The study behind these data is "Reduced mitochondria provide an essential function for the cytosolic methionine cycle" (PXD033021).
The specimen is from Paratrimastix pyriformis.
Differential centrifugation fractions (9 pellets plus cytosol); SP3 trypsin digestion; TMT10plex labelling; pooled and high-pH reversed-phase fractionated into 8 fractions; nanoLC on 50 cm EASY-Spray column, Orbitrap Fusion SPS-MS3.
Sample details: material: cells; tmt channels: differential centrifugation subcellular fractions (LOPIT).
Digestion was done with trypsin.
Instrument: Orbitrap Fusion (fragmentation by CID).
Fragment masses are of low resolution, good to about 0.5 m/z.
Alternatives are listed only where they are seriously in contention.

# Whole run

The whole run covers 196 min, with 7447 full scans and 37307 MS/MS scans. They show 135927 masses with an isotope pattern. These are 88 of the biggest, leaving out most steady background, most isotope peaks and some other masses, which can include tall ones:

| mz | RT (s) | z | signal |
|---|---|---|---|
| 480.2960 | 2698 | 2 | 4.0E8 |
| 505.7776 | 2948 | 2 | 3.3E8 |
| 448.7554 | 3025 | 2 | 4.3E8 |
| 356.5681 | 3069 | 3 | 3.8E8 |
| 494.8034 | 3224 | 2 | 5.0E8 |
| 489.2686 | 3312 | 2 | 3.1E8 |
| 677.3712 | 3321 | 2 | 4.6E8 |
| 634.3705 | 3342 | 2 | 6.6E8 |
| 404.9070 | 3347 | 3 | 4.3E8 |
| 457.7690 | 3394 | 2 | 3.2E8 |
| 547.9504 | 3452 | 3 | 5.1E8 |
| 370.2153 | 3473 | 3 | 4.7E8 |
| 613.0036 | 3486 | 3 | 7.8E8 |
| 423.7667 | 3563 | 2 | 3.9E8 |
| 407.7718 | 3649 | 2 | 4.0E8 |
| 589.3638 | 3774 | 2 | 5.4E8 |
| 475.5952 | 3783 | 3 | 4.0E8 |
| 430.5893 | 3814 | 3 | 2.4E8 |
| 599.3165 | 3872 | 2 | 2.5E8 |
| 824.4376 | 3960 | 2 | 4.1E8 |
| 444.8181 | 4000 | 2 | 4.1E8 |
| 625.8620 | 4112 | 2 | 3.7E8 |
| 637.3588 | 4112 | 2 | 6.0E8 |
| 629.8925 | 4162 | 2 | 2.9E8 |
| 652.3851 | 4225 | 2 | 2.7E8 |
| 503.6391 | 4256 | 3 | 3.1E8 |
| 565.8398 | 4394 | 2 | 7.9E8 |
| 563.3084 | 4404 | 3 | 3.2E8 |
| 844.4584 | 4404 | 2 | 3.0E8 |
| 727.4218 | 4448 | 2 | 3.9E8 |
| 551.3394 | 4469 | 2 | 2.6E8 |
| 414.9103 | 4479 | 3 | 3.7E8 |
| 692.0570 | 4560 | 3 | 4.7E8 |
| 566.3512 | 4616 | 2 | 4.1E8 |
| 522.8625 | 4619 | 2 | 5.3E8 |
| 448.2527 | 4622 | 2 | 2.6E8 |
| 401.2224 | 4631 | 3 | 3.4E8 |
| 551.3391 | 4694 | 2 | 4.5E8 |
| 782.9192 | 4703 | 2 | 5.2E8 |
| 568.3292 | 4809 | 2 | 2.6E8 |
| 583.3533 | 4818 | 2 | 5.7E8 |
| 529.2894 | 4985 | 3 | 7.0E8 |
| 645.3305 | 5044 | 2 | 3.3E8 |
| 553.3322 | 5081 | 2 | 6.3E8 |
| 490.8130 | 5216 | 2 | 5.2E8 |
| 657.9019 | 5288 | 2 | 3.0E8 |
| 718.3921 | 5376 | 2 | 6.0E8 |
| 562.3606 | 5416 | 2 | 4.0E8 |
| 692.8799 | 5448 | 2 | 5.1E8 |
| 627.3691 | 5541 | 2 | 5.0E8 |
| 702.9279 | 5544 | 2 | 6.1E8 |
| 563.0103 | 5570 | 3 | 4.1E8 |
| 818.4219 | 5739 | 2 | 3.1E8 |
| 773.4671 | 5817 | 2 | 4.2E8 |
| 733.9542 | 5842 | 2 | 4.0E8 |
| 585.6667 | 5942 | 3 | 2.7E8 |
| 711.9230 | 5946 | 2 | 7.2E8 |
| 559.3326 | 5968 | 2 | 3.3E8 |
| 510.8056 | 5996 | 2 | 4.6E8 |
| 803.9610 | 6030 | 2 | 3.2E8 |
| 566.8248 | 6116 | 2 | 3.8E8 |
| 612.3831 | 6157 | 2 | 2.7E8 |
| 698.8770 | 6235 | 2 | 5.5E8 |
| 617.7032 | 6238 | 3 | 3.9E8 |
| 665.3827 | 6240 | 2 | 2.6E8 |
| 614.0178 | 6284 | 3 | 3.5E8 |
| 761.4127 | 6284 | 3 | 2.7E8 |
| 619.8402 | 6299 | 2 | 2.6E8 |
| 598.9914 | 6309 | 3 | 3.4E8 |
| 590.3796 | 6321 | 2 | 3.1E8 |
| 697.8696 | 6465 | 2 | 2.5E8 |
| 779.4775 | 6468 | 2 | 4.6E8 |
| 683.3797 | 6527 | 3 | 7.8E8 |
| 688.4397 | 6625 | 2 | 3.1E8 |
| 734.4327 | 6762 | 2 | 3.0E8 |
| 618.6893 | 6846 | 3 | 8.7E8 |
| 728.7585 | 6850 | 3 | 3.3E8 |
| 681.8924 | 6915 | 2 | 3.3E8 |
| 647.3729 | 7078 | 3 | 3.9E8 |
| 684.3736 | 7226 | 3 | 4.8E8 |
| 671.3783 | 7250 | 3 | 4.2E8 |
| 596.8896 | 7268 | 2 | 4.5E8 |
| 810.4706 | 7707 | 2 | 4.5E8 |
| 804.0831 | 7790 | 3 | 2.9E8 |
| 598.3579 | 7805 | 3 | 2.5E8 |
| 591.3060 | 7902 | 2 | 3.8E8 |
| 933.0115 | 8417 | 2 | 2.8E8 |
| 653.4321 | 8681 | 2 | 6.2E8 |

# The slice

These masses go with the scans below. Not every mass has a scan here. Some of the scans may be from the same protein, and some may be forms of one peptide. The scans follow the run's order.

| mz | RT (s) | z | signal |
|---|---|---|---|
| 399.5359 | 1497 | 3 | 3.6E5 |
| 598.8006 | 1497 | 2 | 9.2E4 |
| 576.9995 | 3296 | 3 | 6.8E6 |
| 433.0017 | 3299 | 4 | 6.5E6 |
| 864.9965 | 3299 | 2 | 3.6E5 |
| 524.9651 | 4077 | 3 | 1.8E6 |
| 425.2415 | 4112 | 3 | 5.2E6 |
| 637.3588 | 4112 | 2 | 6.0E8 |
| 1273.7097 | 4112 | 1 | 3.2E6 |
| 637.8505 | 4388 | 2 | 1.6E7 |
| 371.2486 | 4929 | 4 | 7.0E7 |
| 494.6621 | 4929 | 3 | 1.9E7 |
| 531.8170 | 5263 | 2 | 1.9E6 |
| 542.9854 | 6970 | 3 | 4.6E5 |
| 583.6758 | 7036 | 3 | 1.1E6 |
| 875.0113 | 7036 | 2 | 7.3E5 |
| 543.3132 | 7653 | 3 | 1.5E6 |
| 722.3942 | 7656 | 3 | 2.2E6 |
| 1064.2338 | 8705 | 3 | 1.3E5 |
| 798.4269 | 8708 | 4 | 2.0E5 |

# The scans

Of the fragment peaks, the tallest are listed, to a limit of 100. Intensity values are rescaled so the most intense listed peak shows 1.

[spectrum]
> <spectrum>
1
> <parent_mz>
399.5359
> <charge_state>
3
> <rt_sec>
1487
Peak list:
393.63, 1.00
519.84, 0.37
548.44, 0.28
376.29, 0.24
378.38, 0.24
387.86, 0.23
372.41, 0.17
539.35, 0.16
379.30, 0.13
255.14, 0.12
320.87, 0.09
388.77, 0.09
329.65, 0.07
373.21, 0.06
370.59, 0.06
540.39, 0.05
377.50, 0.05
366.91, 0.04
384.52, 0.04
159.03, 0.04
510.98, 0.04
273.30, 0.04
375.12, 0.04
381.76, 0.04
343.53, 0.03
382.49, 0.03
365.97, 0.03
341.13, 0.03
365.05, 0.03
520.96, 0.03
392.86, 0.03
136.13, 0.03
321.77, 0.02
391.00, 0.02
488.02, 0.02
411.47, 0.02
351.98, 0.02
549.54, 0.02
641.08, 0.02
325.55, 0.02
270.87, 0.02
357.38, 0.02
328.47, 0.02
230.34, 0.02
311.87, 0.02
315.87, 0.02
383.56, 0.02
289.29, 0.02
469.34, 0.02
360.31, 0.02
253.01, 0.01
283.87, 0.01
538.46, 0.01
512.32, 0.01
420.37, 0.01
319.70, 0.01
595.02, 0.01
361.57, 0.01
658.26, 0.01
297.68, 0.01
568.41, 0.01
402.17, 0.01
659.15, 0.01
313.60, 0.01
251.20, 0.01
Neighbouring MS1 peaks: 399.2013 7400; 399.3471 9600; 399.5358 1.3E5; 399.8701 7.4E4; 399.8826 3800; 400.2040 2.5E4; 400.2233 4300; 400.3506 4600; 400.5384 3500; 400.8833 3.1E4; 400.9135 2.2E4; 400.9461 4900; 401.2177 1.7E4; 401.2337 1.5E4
Peptide call: TGTHNM[Oxidation]YK[TMT6plex]
Estimated probability: 0.98
Peak annotations: 136.13 imm. Y, 159.03 b(2), 320.87 b(6)-H2O(2+), 329.65 b(6)(2+), 376.29 y(1), 393.63 precursor-H2O(3+), 519.84 y(6)(2+), 539.35 y(2), 540.39 y(2) M+1, 548.44 y(7)(2+)

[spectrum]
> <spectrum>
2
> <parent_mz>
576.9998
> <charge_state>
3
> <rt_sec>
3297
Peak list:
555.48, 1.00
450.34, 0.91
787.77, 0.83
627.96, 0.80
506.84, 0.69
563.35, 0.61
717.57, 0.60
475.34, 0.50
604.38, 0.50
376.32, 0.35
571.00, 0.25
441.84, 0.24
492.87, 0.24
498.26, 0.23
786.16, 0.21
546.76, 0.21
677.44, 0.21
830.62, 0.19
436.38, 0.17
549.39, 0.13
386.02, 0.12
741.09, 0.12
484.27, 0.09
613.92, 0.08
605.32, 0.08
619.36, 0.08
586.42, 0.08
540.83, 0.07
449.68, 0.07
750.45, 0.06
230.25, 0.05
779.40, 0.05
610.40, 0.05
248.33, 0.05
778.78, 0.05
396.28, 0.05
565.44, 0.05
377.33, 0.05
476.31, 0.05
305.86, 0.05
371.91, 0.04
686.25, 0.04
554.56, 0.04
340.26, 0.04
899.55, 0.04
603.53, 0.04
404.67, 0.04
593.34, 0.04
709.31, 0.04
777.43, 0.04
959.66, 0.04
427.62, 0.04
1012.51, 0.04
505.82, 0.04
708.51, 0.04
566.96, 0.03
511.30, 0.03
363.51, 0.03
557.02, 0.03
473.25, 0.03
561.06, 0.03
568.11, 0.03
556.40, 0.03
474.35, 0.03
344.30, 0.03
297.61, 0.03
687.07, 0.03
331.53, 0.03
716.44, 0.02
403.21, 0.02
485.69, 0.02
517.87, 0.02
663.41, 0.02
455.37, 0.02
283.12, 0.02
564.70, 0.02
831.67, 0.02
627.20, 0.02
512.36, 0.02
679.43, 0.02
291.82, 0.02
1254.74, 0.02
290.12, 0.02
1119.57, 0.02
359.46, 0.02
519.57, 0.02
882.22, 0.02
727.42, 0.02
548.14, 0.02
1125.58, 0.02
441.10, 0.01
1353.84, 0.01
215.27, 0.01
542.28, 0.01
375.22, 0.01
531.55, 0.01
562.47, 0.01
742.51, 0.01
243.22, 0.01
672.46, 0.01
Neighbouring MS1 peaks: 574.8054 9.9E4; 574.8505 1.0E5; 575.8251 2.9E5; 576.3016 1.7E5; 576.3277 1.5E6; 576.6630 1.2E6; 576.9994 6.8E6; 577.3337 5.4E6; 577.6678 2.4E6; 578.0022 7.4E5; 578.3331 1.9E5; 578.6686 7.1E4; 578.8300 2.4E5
Peptide call: [TMT6plex]-RSHC[Carbamidomethyl]EILEVK[TMT6plex]
Estimated probability: 0.99
Peak annotations: 376.32 y(1), 377.33 y(1) M+1, 386.02 b(4)(2+), 450.34 b(5)(2+), 455.37 b(2)-H2O, 473.25 b(2), 475.34 y(2), 476.31 y(2) M+1, 506.84 b(6)(2+), 563.35 b(7)(2+), 571.00 precursor-H2O(3+), 586.42 y(3)-H2O, 593.34 b(3)-NH3, 604.38 y(3), 605.32 y(3) M+1, 610.40 b(3), 627.96 b(8)(2+), 677.44 b(9)(2+), 717.57 y(4), 830.62 y(5), 831.67 y(5) M+1, 899.55 b(5), 959.66 y(6), 1012.51 b(6), 1125.58 b(7)

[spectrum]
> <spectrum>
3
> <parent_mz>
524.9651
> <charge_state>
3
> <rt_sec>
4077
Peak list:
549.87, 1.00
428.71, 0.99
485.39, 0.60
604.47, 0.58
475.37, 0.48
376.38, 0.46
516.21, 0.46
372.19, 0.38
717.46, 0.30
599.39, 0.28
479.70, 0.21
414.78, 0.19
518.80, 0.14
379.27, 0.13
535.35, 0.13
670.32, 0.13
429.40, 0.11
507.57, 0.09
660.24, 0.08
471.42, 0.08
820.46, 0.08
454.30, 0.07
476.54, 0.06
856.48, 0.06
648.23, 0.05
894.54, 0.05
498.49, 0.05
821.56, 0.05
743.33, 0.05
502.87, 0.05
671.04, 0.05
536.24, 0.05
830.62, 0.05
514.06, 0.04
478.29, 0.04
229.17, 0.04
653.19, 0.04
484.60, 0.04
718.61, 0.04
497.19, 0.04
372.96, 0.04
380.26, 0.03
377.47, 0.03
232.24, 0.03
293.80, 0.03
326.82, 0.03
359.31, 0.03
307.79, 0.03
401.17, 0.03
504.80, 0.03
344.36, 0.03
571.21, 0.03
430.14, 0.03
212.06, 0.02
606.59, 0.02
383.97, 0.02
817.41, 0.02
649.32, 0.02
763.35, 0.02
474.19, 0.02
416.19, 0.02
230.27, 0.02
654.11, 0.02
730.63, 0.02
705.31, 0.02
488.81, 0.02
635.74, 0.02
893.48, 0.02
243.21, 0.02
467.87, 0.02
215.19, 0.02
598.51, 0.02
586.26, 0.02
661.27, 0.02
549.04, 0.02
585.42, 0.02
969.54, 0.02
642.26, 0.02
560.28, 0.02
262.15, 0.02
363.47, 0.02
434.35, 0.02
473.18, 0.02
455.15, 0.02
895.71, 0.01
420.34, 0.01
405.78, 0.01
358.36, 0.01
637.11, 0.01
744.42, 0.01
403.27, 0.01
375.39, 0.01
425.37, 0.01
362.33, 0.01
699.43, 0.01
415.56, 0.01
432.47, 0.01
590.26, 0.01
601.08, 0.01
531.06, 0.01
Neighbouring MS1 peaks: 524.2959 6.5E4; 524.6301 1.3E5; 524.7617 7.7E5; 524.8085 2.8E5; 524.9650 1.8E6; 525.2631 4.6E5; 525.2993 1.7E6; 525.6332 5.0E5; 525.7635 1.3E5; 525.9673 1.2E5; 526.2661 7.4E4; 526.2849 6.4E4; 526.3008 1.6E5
Compared with scan 2, the neutral mass is about 156.10 Da lighter. The peaks in common include scan 2's y(1), y(2), y(3), y(4) and y(5). Moved by the same mass, divided by the ion's charge: scan 2's b(3) to 454.30 (b(2) here), b(5) to 743.33 (b(4) here), b(5)(2+) to 372.19 (b(4)(2+) here), b(6) to 856.48 (b(5) here), b(6)(2+) to 428.71 (b(5)(2+) here).
Peptide call: [TMT6plex]-SHC[Carbamidomethyl]EILEVK[TMT6plex]
Estimated probability: 0.99
Peak annotations: 372.19 b(4)(2+), 376.38 y(1), 377.47 y(1) M+1, 428.71 b(5)(2+), 454.30 b(2), 455.15 b(2) M+1, 475.37 y(2), 476.54 y(2) M+1, 485.39 b(6)(2+), 549.87 b(7)(2+), 599.39 b(8)(2+), 604.47 y(3), 717.46 y(4), 718.61 y(4) M+1, 743.33 b(4), 744.42 b(4) M+1, 830.62 y(5), 856.48 b(5)

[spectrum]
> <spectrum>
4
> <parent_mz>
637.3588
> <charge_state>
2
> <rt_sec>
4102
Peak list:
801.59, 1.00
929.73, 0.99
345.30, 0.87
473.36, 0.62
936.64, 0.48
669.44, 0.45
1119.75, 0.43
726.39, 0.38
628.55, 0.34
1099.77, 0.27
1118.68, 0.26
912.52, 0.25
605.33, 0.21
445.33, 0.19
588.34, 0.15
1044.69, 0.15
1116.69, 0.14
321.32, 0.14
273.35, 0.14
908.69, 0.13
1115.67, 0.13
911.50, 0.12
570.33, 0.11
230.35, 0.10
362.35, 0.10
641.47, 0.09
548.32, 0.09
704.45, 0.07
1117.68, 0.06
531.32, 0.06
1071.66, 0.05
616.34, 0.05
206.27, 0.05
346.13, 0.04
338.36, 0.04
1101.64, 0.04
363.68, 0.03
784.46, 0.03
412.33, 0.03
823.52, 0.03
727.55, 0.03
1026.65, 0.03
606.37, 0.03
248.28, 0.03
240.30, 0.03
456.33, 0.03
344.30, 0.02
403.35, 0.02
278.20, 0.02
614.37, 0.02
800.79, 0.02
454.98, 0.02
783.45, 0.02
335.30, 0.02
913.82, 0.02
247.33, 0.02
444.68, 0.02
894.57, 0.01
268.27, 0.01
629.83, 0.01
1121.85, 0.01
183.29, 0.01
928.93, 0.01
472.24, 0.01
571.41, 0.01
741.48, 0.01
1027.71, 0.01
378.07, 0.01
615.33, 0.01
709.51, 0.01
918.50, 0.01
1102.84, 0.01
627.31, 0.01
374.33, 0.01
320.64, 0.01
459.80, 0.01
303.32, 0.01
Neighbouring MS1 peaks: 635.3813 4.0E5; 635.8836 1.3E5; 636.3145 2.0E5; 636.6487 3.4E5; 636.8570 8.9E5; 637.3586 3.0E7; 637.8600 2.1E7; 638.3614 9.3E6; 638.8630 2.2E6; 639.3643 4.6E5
Peptide call: [TMT6plex]-DQPVGPIYR
Estimated probability: 0.99
Peak annotations: 321.32 y(2)-NH3, 338.36 y(2), 345.30 b(1), 445.33 a(2), 456.33 b(2)-NH3, 473.36 b(2), 531.32 y(4)-NH3, 548.32 y(4), 570.33 b(3), 571.41 b(3) M+1, 588.34 y(5)-NH3, 605.33 y(5), 606.37 y(5) M+1, 628.55 precursor-H2O(2+), 641.47 a(4), 669.44 b(4), 704.45 y(6), 726.39 b(5), 727.55 b(5) M+1, 784.46 y(7)-NH3, 801.59 y(7), 823.52 b(6), 908.69 a(7), 912.52 y(8)-NH3, 929.73 y(8), 936.64 b(7), 1071.66 a(8), 1099.77 b(8)

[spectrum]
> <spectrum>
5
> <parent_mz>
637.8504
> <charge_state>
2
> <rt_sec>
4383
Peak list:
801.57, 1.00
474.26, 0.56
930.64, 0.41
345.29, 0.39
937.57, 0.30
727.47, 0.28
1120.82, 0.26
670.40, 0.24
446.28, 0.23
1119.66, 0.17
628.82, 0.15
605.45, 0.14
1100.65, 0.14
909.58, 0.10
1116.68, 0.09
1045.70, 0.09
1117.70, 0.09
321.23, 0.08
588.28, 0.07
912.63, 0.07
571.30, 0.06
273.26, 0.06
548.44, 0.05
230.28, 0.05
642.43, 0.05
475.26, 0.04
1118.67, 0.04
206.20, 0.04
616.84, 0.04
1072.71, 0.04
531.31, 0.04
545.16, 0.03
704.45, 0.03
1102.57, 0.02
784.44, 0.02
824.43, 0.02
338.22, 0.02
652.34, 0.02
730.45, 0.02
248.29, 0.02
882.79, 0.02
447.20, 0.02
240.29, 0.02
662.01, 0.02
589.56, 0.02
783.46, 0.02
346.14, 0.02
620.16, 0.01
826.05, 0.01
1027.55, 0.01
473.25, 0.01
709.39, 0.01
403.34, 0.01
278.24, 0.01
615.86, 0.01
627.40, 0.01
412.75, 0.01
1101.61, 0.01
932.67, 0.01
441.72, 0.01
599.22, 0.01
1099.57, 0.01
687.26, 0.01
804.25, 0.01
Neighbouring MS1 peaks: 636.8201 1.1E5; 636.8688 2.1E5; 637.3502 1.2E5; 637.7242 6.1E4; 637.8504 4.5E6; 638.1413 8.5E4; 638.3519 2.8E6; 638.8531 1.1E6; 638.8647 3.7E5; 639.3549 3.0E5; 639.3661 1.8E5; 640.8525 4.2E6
Relative to scan 4, the neutral mass is about 0.98 Da heavier. The peaks in common include scan 4's b(1), y(2), y(4), y(5), y(6) and y(7).
Peptide call: [TMT6plex]-DQ[Deamidated]PVGPIYR
Estimated probability: 0.99
Peak annotations: 321.23 y(2)-NH3, 338.22 y(2), 345.29 b(1), 446.28 a(2), 474.26 b(2), 475.26 b(2) M+1, 531.31 y(4)-NH3, 548.44 y(4), 571.30 b(3), 605.45 y(5), 628.82 precursor-H2O(2+), 642.43 a(4), 652.34 b(4)-H2O, 670.40 b(4), 704.45 y(6), 727.47 b(5), 784.44 y(7)-NH3, 801.57 y(7), 824.43 b(6), 909.58 a(7), 912.63 y(8)-H2O, 930.64 y(8), 937.57 b(7), 1072.71 a(8), 1100.65 b(8), 1101.61 b(8) M+1

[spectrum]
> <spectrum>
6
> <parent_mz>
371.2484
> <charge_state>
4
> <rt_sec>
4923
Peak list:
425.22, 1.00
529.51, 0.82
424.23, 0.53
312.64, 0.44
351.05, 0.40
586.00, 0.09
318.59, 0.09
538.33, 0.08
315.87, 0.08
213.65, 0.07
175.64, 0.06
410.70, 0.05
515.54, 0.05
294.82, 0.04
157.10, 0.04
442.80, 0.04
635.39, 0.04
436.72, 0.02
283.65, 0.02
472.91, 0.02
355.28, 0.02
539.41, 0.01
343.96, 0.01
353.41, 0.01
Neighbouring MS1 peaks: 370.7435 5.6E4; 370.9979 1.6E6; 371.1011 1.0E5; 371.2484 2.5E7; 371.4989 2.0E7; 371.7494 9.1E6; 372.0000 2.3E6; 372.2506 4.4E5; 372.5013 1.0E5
Peptide call: [TMT6plex]-IK[TMT6plex]FPLIHR
Estimated probability: 0.99
Peak annotations: 318.59 y(5)(2+), 351.05 b(2)(2+), 424.23 b(3)(2+), 425.22 y(3), 436.72 b(7)(3+), 529.51 b(5)(2+), 538.33 y(4), 539.41 y(4) M+1, 586.00 b(6)(2+), 635.39 y(5)

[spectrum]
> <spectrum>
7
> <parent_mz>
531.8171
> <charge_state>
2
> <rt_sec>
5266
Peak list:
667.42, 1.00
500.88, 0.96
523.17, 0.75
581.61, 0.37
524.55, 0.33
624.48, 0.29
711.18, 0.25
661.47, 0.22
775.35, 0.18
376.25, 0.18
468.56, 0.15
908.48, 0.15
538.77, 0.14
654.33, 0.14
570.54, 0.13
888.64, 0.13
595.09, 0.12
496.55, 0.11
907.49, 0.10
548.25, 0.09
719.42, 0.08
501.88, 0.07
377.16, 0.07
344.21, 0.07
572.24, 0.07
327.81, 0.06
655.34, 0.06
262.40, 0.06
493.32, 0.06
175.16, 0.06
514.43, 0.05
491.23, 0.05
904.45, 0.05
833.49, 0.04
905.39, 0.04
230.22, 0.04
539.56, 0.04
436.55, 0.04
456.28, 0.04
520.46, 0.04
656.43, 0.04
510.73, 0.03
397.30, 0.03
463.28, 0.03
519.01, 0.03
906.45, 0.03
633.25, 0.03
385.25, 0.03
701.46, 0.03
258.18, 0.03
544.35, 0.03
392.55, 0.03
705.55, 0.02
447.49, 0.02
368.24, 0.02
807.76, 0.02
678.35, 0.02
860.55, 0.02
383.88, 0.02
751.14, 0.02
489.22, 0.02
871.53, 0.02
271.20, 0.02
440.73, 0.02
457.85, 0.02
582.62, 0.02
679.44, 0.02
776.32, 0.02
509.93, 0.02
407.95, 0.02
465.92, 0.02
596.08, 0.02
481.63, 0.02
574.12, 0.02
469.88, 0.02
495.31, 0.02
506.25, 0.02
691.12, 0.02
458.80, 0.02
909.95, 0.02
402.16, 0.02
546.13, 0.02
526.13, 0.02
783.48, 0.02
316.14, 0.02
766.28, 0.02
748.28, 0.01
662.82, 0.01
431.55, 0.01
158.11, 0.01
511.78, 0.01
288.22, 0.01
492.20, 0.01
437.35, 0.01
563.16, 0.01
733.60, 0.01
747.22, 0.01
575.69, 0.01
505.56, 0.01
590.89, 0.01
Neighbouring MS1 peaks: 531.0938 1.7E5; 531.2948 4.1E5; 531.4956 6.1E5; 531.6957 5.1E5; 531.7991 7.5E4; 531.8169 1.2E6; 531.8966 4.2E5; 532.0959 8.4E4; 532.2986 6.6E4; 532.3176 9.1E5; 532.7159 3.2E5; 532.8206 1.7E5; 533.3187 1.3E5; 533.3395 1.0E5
Peptide call: [TMT6plex]-NFGINLR
Estimated probability: 0.98
Peak annotations: 175.16 y(1), 271.20 y(2)-NH3, 344.21 b(1), 385.25 y(3)-NH3, 463.28 a(2), 491.23 b(2), 492.20 b(2) M+1, 523.17 precursor-H2O(2+), 548.25 b(3), 661.47 b(4), 719.42 y(6), 775.35 b(5), 776.32 b(5) M+1, 871.53 b(6)-NH3, 888.64 b(6)

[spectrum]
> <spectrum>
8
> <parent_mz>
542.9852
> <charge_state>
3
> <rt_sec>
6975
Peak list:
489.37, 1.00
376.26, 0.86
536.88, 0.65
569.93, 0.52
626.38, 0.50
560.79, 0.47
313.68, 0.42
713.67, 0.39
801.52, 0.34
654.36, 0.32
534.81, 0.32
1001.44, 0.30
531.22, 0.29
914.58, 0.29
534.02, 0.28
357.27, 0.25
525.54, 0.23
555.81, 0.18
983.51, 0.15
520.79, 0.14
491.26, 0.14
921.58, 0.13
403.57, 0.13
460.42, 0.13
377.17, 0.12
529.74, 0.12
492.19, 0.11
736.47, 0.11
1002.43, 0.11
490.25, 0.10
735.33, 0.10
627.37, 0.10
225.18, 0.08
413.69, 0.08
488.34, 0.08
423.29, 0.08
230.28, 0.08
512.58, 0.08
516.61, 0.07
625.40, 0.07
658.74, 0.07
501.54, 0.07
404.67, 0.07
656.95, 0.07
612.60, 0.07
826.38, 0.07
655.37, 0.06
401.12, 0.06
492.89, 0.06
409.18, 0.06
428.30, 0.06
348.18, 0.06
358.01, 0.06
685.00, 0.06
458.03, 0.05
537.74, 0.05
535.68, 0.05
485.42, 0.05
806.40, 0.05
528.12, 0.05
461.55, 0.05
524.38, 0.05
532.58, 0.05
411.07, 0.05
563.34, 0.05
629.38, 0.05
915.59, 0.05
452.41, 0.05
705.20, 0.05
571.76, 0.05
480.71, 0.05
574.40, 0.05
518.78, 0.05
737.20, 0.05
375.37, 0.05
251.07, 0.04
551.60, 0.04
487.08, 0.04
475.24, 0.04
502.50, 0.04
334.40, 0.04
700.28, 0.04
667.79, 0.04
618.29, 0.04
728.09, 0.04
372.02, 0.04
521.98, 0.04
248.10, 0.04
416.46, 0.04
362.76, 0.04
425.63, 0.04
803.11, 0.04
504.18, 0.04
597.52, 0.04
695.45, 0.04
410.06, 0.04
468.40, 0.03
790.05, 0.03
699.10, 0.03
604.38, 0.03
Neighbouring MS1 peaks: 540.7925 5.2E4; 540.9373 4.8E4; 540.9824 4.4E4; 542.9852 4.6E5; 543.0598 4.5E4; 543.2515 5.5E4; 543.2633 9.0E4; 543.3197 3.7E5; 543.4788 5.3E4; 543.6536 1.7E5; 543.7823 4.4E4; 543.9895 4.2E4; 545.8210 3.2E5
Peptide call: [TMT6plex]-FNYFLSHLK[TMT6plex]
Estimated probability: 0.99
Peak annotations: 313.68 y(3)(2+), 357.27 y(4)(2+), 376.26 y(1), 413.69 y(5)(2+), 489.37 y(2), 490.25 y(2) M+1, 491.26 b(2), 569.93 b(7)(2+), 654.36 b(3), 655.37 b(3) M+1, 713.67 y(4), 801.52 b(4), 914.58 b(5), 915.59 b(5) M+1, 983.51 b(6)-H2O, 1001.44 b(6), 1002.43 b(6) M+1

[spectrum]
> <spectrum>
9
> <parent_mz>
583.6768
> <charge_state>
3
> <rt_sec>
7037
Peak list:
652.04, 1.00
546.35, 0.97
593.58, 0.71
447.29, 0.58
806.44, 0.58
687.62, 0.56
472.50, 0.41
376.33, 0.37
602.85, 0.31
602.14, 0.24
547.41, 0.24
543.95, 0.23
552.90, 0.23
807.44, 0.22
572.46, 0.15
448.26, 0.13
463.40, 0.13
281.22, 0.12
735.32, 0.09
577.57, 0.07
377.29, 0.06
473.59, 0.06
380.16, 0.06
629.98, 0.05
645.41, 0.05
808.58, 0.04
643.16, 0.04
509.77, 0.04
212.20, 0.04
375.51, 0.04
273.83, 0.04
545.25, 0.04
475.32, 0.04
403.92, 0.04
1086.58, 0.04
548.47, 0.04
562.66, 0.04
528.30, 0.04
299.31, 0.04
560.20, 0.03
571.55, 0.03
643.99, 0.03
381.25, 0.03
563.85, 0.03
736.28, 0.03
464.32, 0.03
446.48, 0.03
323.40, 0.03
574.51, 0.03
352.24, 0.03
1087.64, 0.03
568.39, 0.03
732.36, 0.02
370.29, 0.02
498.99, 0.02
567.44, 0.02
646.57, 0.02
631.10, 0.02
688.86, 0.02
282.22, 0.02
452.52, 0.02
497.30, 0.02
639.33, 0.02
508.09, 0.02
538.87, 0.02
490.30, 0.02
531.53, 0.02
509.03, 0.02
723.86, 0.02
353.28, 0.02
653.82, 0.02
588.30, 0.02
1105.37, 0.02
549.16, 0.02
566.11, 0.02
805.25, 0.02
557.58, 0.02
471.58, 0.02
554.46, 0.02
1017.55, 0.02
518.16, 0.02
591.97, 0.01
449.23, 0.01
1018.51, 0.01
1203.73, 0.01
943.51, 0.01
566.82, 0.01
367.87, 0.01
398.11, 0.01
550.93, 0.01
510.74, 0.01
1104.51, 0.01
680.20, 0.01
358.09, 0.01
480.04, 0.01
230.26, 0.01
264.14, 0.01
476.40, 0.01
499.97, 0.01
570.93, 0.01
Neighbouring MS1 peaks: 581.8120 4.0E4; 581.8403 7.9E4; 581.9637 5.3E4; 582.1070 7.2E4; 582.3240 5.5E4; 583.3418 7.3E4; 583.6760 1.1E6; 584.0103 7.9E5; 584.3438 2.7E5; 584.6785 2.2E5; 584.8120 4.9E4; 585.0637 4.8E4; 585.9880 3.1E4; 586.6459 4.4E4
Peptide call: [TMT6plex]-MNIFAPNSVVAK[TMT6plex]
Estimated probability: 0.99
Peak annotations: 376.33 y(1), 377.29 y(1) M+1, 447.29 y(2), 448.26 y(2) M+1, 463.40 y(7)-H2O(2+), 472.50 y(7)(2+), 475.32 b(2), 476.40 b(2) M+1, 528.30 y(3)-H2O, 543.95 b(8)-H2O(2+), 546.35 y(3), 547.41 y(3) M+1, 552.90 b(8)(2+), 572.46 y(9)-H2O(2+), 593.58 b(9)-H2O(2+), 602.14 b(9)(2+), 645.41 y(4), 646.57 y(4) M+1, 652.04 b(10)(2+), 687.62 b(11)(2+), 732.36 y(5), 735.32 b(4), 736.28 b(4) M+1, 806.44 b(5), 807.44 b(5) M+1, 1017.55 b(7), 1086.58 b(8)-H2O, 1087.64 b(8)-H2O M+1

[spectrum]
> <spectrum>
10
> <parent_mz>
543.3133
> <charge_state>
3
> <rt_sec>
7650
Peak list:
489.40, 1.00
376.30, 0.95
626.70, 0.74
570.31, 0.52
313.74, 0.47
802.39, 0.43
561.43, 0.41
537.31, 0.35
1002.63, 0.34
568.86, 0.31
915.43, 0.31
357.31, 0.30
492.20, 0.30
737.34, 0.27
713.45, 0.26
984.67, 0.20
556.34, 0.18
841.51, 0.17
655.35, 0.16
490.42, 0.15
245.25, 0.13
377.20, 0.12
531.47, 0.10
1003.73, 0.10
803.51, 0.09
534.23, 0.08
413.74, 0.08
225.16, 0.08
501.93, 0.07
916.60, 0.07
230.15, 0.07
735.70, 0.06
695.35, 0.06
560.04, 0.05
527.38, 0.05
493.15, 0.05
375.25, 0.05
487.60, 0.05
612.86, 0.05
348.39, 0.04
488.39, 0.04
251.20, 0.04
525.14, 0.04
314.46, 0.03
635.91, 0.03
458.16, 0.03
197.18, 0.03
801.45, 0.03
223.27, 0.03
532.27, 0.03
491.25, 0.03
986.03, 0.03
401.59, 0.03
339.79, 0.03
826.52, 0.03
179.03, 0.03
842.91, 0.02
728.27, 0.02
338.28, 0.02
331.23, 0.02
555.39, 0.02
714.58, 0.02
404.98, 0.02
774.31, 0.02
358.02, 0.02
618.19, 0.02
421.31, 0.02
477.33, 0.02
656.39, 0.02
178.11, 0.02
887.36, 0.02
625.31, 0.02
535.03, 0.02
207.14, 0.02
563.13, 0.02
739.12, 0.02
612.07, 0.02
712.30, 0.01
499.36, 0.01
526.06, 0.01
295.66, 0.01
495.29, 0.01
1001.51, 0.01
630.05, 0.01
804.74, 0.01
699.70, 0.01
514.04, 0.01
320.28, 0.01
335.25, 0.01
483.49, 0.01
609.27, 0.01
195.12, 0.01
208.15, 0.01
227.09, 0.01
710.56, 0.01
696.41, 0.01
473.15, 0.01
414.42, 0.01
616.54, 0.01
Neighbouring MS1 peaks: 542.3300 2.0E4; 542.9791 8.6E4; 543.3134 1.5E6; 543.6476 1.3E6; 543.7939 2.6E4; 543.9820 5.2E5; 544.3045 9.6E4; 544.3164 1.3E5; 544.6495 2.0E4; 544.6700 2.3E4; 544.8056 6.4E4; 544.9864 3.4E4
Against scan 8, the neutral mass is about 0.98 Da heavier. Shared peaks include scan 8's b(7)(2+), y(1), y(2), y(3)(2+), y(4), y(4)(2+) and y(5)(2+).
Peptide call: [TMT6plex]-FN[Deamidated]YFLSHLK[TMT6plex]
Estimated probability: 0.99
Peak annotations: 245.25 y(2)(2+), 313.74 y(3)(2+), 357.31 y(4)(2+), 376.30 y(1), 413.74 y(5)(2+), 489.40 y(2), 490.42 y(2) M+1, 492.20 b(2), 493.15 b(2) M+1, 501.93 b(6)(2+), 537.31 precursor-H2O(3+), 561.43 b(7)-H2O(2+), 568.86 y(7)(2+), 570.31 b(7)(2+), 626.70 y(8)(2+) or b(8)(2+), 655.35 b(3), 656.39 b(3) M+1, 713.45 y(4), 714.58 y(4) M+1, 802.39 b(4), 803.51 b(4) M+1, 826.52 y(5), 915.43 b(5), 916.60 b(5) M+1, 1002.63 b(6), 1003.73 b(6) M+1

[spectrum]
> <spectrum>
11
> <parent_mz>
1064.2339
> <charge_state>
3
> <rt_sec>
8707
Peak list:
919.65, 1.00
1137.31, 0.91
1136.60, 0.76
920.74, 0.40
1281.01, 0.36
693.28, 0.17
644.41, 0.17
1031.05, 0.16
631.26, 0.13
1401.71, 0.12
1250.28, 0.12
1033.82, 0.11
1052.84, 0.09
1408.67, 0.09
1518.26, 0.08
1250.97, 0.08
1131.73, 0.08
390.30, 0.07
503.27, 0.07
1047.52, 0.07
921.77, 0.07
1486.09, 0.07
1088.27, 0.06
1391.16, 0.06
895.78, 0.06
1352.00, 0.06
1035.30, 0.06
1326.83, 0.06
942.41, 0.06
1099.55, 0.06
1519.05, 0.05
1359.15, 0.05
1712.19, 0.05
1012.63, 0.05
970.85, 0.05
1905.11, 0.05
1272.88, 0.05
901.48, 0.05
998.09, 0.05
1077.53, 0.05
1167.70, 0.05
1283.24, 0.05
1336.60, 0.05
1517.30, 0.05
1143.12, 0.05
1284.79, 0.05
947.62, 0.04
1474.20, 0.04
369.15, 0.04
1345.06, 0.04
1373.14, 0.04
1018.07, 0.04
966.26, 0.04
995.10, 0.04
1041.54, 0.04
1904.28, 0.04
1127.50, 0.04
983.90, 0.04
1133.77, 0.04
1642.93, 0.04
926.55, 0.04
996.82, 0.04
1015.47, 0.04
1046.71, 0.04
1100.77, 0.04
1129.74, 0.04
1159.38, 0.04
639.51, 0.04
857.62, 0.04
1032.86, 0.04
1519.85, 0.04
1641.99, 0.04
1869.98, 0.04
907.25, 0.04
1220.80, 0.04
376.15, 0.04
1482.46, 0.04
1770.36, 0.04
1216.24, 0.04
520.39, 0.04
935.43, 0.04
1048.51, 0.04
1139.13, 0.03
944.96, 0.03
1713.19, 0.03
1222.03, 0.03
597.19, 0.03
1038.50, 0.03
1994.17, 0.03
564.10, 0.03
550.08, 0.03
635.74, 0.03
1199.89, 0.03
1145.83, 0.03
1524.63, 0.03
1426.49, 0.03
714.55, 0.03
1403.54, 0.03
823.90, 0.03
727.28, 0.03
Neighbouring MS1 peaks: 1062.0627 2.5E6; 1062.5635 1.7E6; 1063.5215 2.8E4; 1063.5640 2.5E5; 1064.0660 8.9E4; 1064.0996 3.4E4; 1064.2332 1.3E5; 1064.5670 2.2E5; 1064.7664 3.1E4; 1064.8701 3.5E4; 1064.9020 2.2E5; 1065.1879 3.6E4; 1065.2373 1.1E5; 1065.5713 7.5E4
Peptide call: [TMT6plex]-C[Carbamidomethyl]IQPEIEVYTALAADRPDPEGFLK[TMT6plex]
Estimated probability: 0.99
Peak annotations: 390.30 b(1), 503.27 b(2), 631.26 b(3), 644.41 y(9)(2+), 693.28 y(4), 857.62 b(5), 919.65 y(6), 920.74 y(6) M+1, 1046.71 y(17)(2+), 1099.55 b(7), 1131.73 y(8), 1136.60 b(18)(2+), 1167.70 y(19)(2+), 1281.01 y(21)(2+), 1401.71 y(23)(2+), 1408.67 b(23)(2+)

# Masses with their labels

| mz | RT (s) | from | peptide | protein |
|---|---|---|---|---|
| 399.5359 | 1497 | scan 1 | TGTHNM[Oxidation]YK[TMT6plex] | 60S ribosomal protein L18a (A0ABQ8UL49) |
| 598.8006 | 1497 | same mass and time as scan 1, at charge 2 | TGTHNM[Oxidation]YK[TMT6plex] | 60S ribosomal protein L18a (A0ABQ8UL49) |
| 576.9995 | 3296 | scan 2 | [TMT6plex]-RSHC[Carbamidomethyl]EILEVK[TMT6plex] | 60S ribosomal protein L18a (A0ABQ8UL49) |
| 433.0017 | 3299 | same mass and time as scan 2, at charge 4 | [TMT6plex]-RSHC[Carbamidomethyl]EILEVK[TMT6plex] | 60S ribosomal protein L18a (A0ABQ8UL49) |
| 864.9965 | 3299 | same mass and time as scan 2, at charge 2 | [TMT6plex]-RSHC[Carbamidomethyl]EILEVK[TMT6plex] | 60S ribosomal protein L18a (A0ABQ8UL49) |
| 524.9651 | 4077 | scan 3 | [TMT6plex]-SHC[Carbamidomethyl]EILEVK[TMT6plex] | 60S ribosomal protein L18a (A0ABQ8UL49) |
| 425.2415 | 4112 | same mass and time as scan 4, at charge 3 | [TMT6plex]-DQPVGPIYR | 60S ribosomal protein L18a (A0ABQ8UL49) |
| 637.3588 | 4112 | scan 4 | [TMT6plex]-DQPVGPIYR | 60S ribosomal protein L18a (A0ABQ8UL49) |
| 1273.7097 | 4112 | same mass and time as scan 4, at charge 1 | [TMT6plex]-DQPVGPIYR | 60S ribosomal protein L18a (A0ABQ8UL49) |
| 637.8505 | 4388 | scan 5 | [TMT6plex]-DQ[Deamidated]PVGPIYR | 60S ribosomal protein L18a (A0ABQ8UL49) |
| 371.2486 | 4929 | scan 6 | [TMT6plex]-IK[TMT6plex]FPLIHR | 60S ribosomal protein L18a (A0ABQ8UL49) |
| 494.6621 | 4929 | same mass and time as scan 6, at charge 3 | [TMT6plex]-IK[TMT6plex]FPLIHR | 60S ribosomal protein L18a (A0ABQ8UL49) |
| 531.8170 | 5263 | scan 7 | [TMT6plex]-NFGINLR | 60S ribosomal protein L18a (A0ABQ8UL49) |
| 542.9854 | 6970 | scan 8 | [TMT6plex]-FNYFLSHLK[TMT6plex] | 60S ribosomal protein L18a (A0ABQ8UL49) |
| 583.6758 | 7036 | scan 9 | [TMT6plex]-MNIFAPNSVVAK[TMT6plex] | 60S ribosomal protein L18a (A0ABQ8UL49) |
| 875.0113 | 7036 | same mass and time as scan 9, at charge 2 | [TMT6plex]-MNIFAPNSVVAK[TMT6plex] | 60S ribosomal protein L18a (A0ABQ8UL49) |
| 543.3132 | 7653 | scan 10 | [TMT6plex]-FN[Deamidated]YFLSHLK[TMT6plex] | 60S ribosomal protein L18a (A0ABQ8UL49) |
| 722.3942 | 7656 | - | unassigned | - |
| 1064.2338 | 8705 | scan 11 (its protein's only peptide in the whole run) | [TMT6plex]-C[Carbamidomethyl]IQPEIEVYTALAADRPDPEGFLK[TMT6plex] | Protein kinase domain-containing protein (A0ABQ8UC94) (rests on one peptide) |
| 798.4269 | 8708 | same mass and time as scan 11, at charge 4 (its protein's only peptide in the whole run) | [TMT6plex]-C[Carbamidomethyl]IQPEIEVYTALAADRPDPEGFLK[TMT6plex] | Protein kinase domain-containing protein (A0ABQ8UC94) (rests on one peptide) |

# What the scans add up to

- Scans 1, 2, 3, 4, 5, 6, 7, 8, 9 and 10: 8 peptides of 60S ribosomal protein L18a (PAPYR_6973, A0ABQ8UL49). These scans cover residues 16-36, 39-47, 51-60, 72-78, 83-90 and 145-152 of its 174 residues.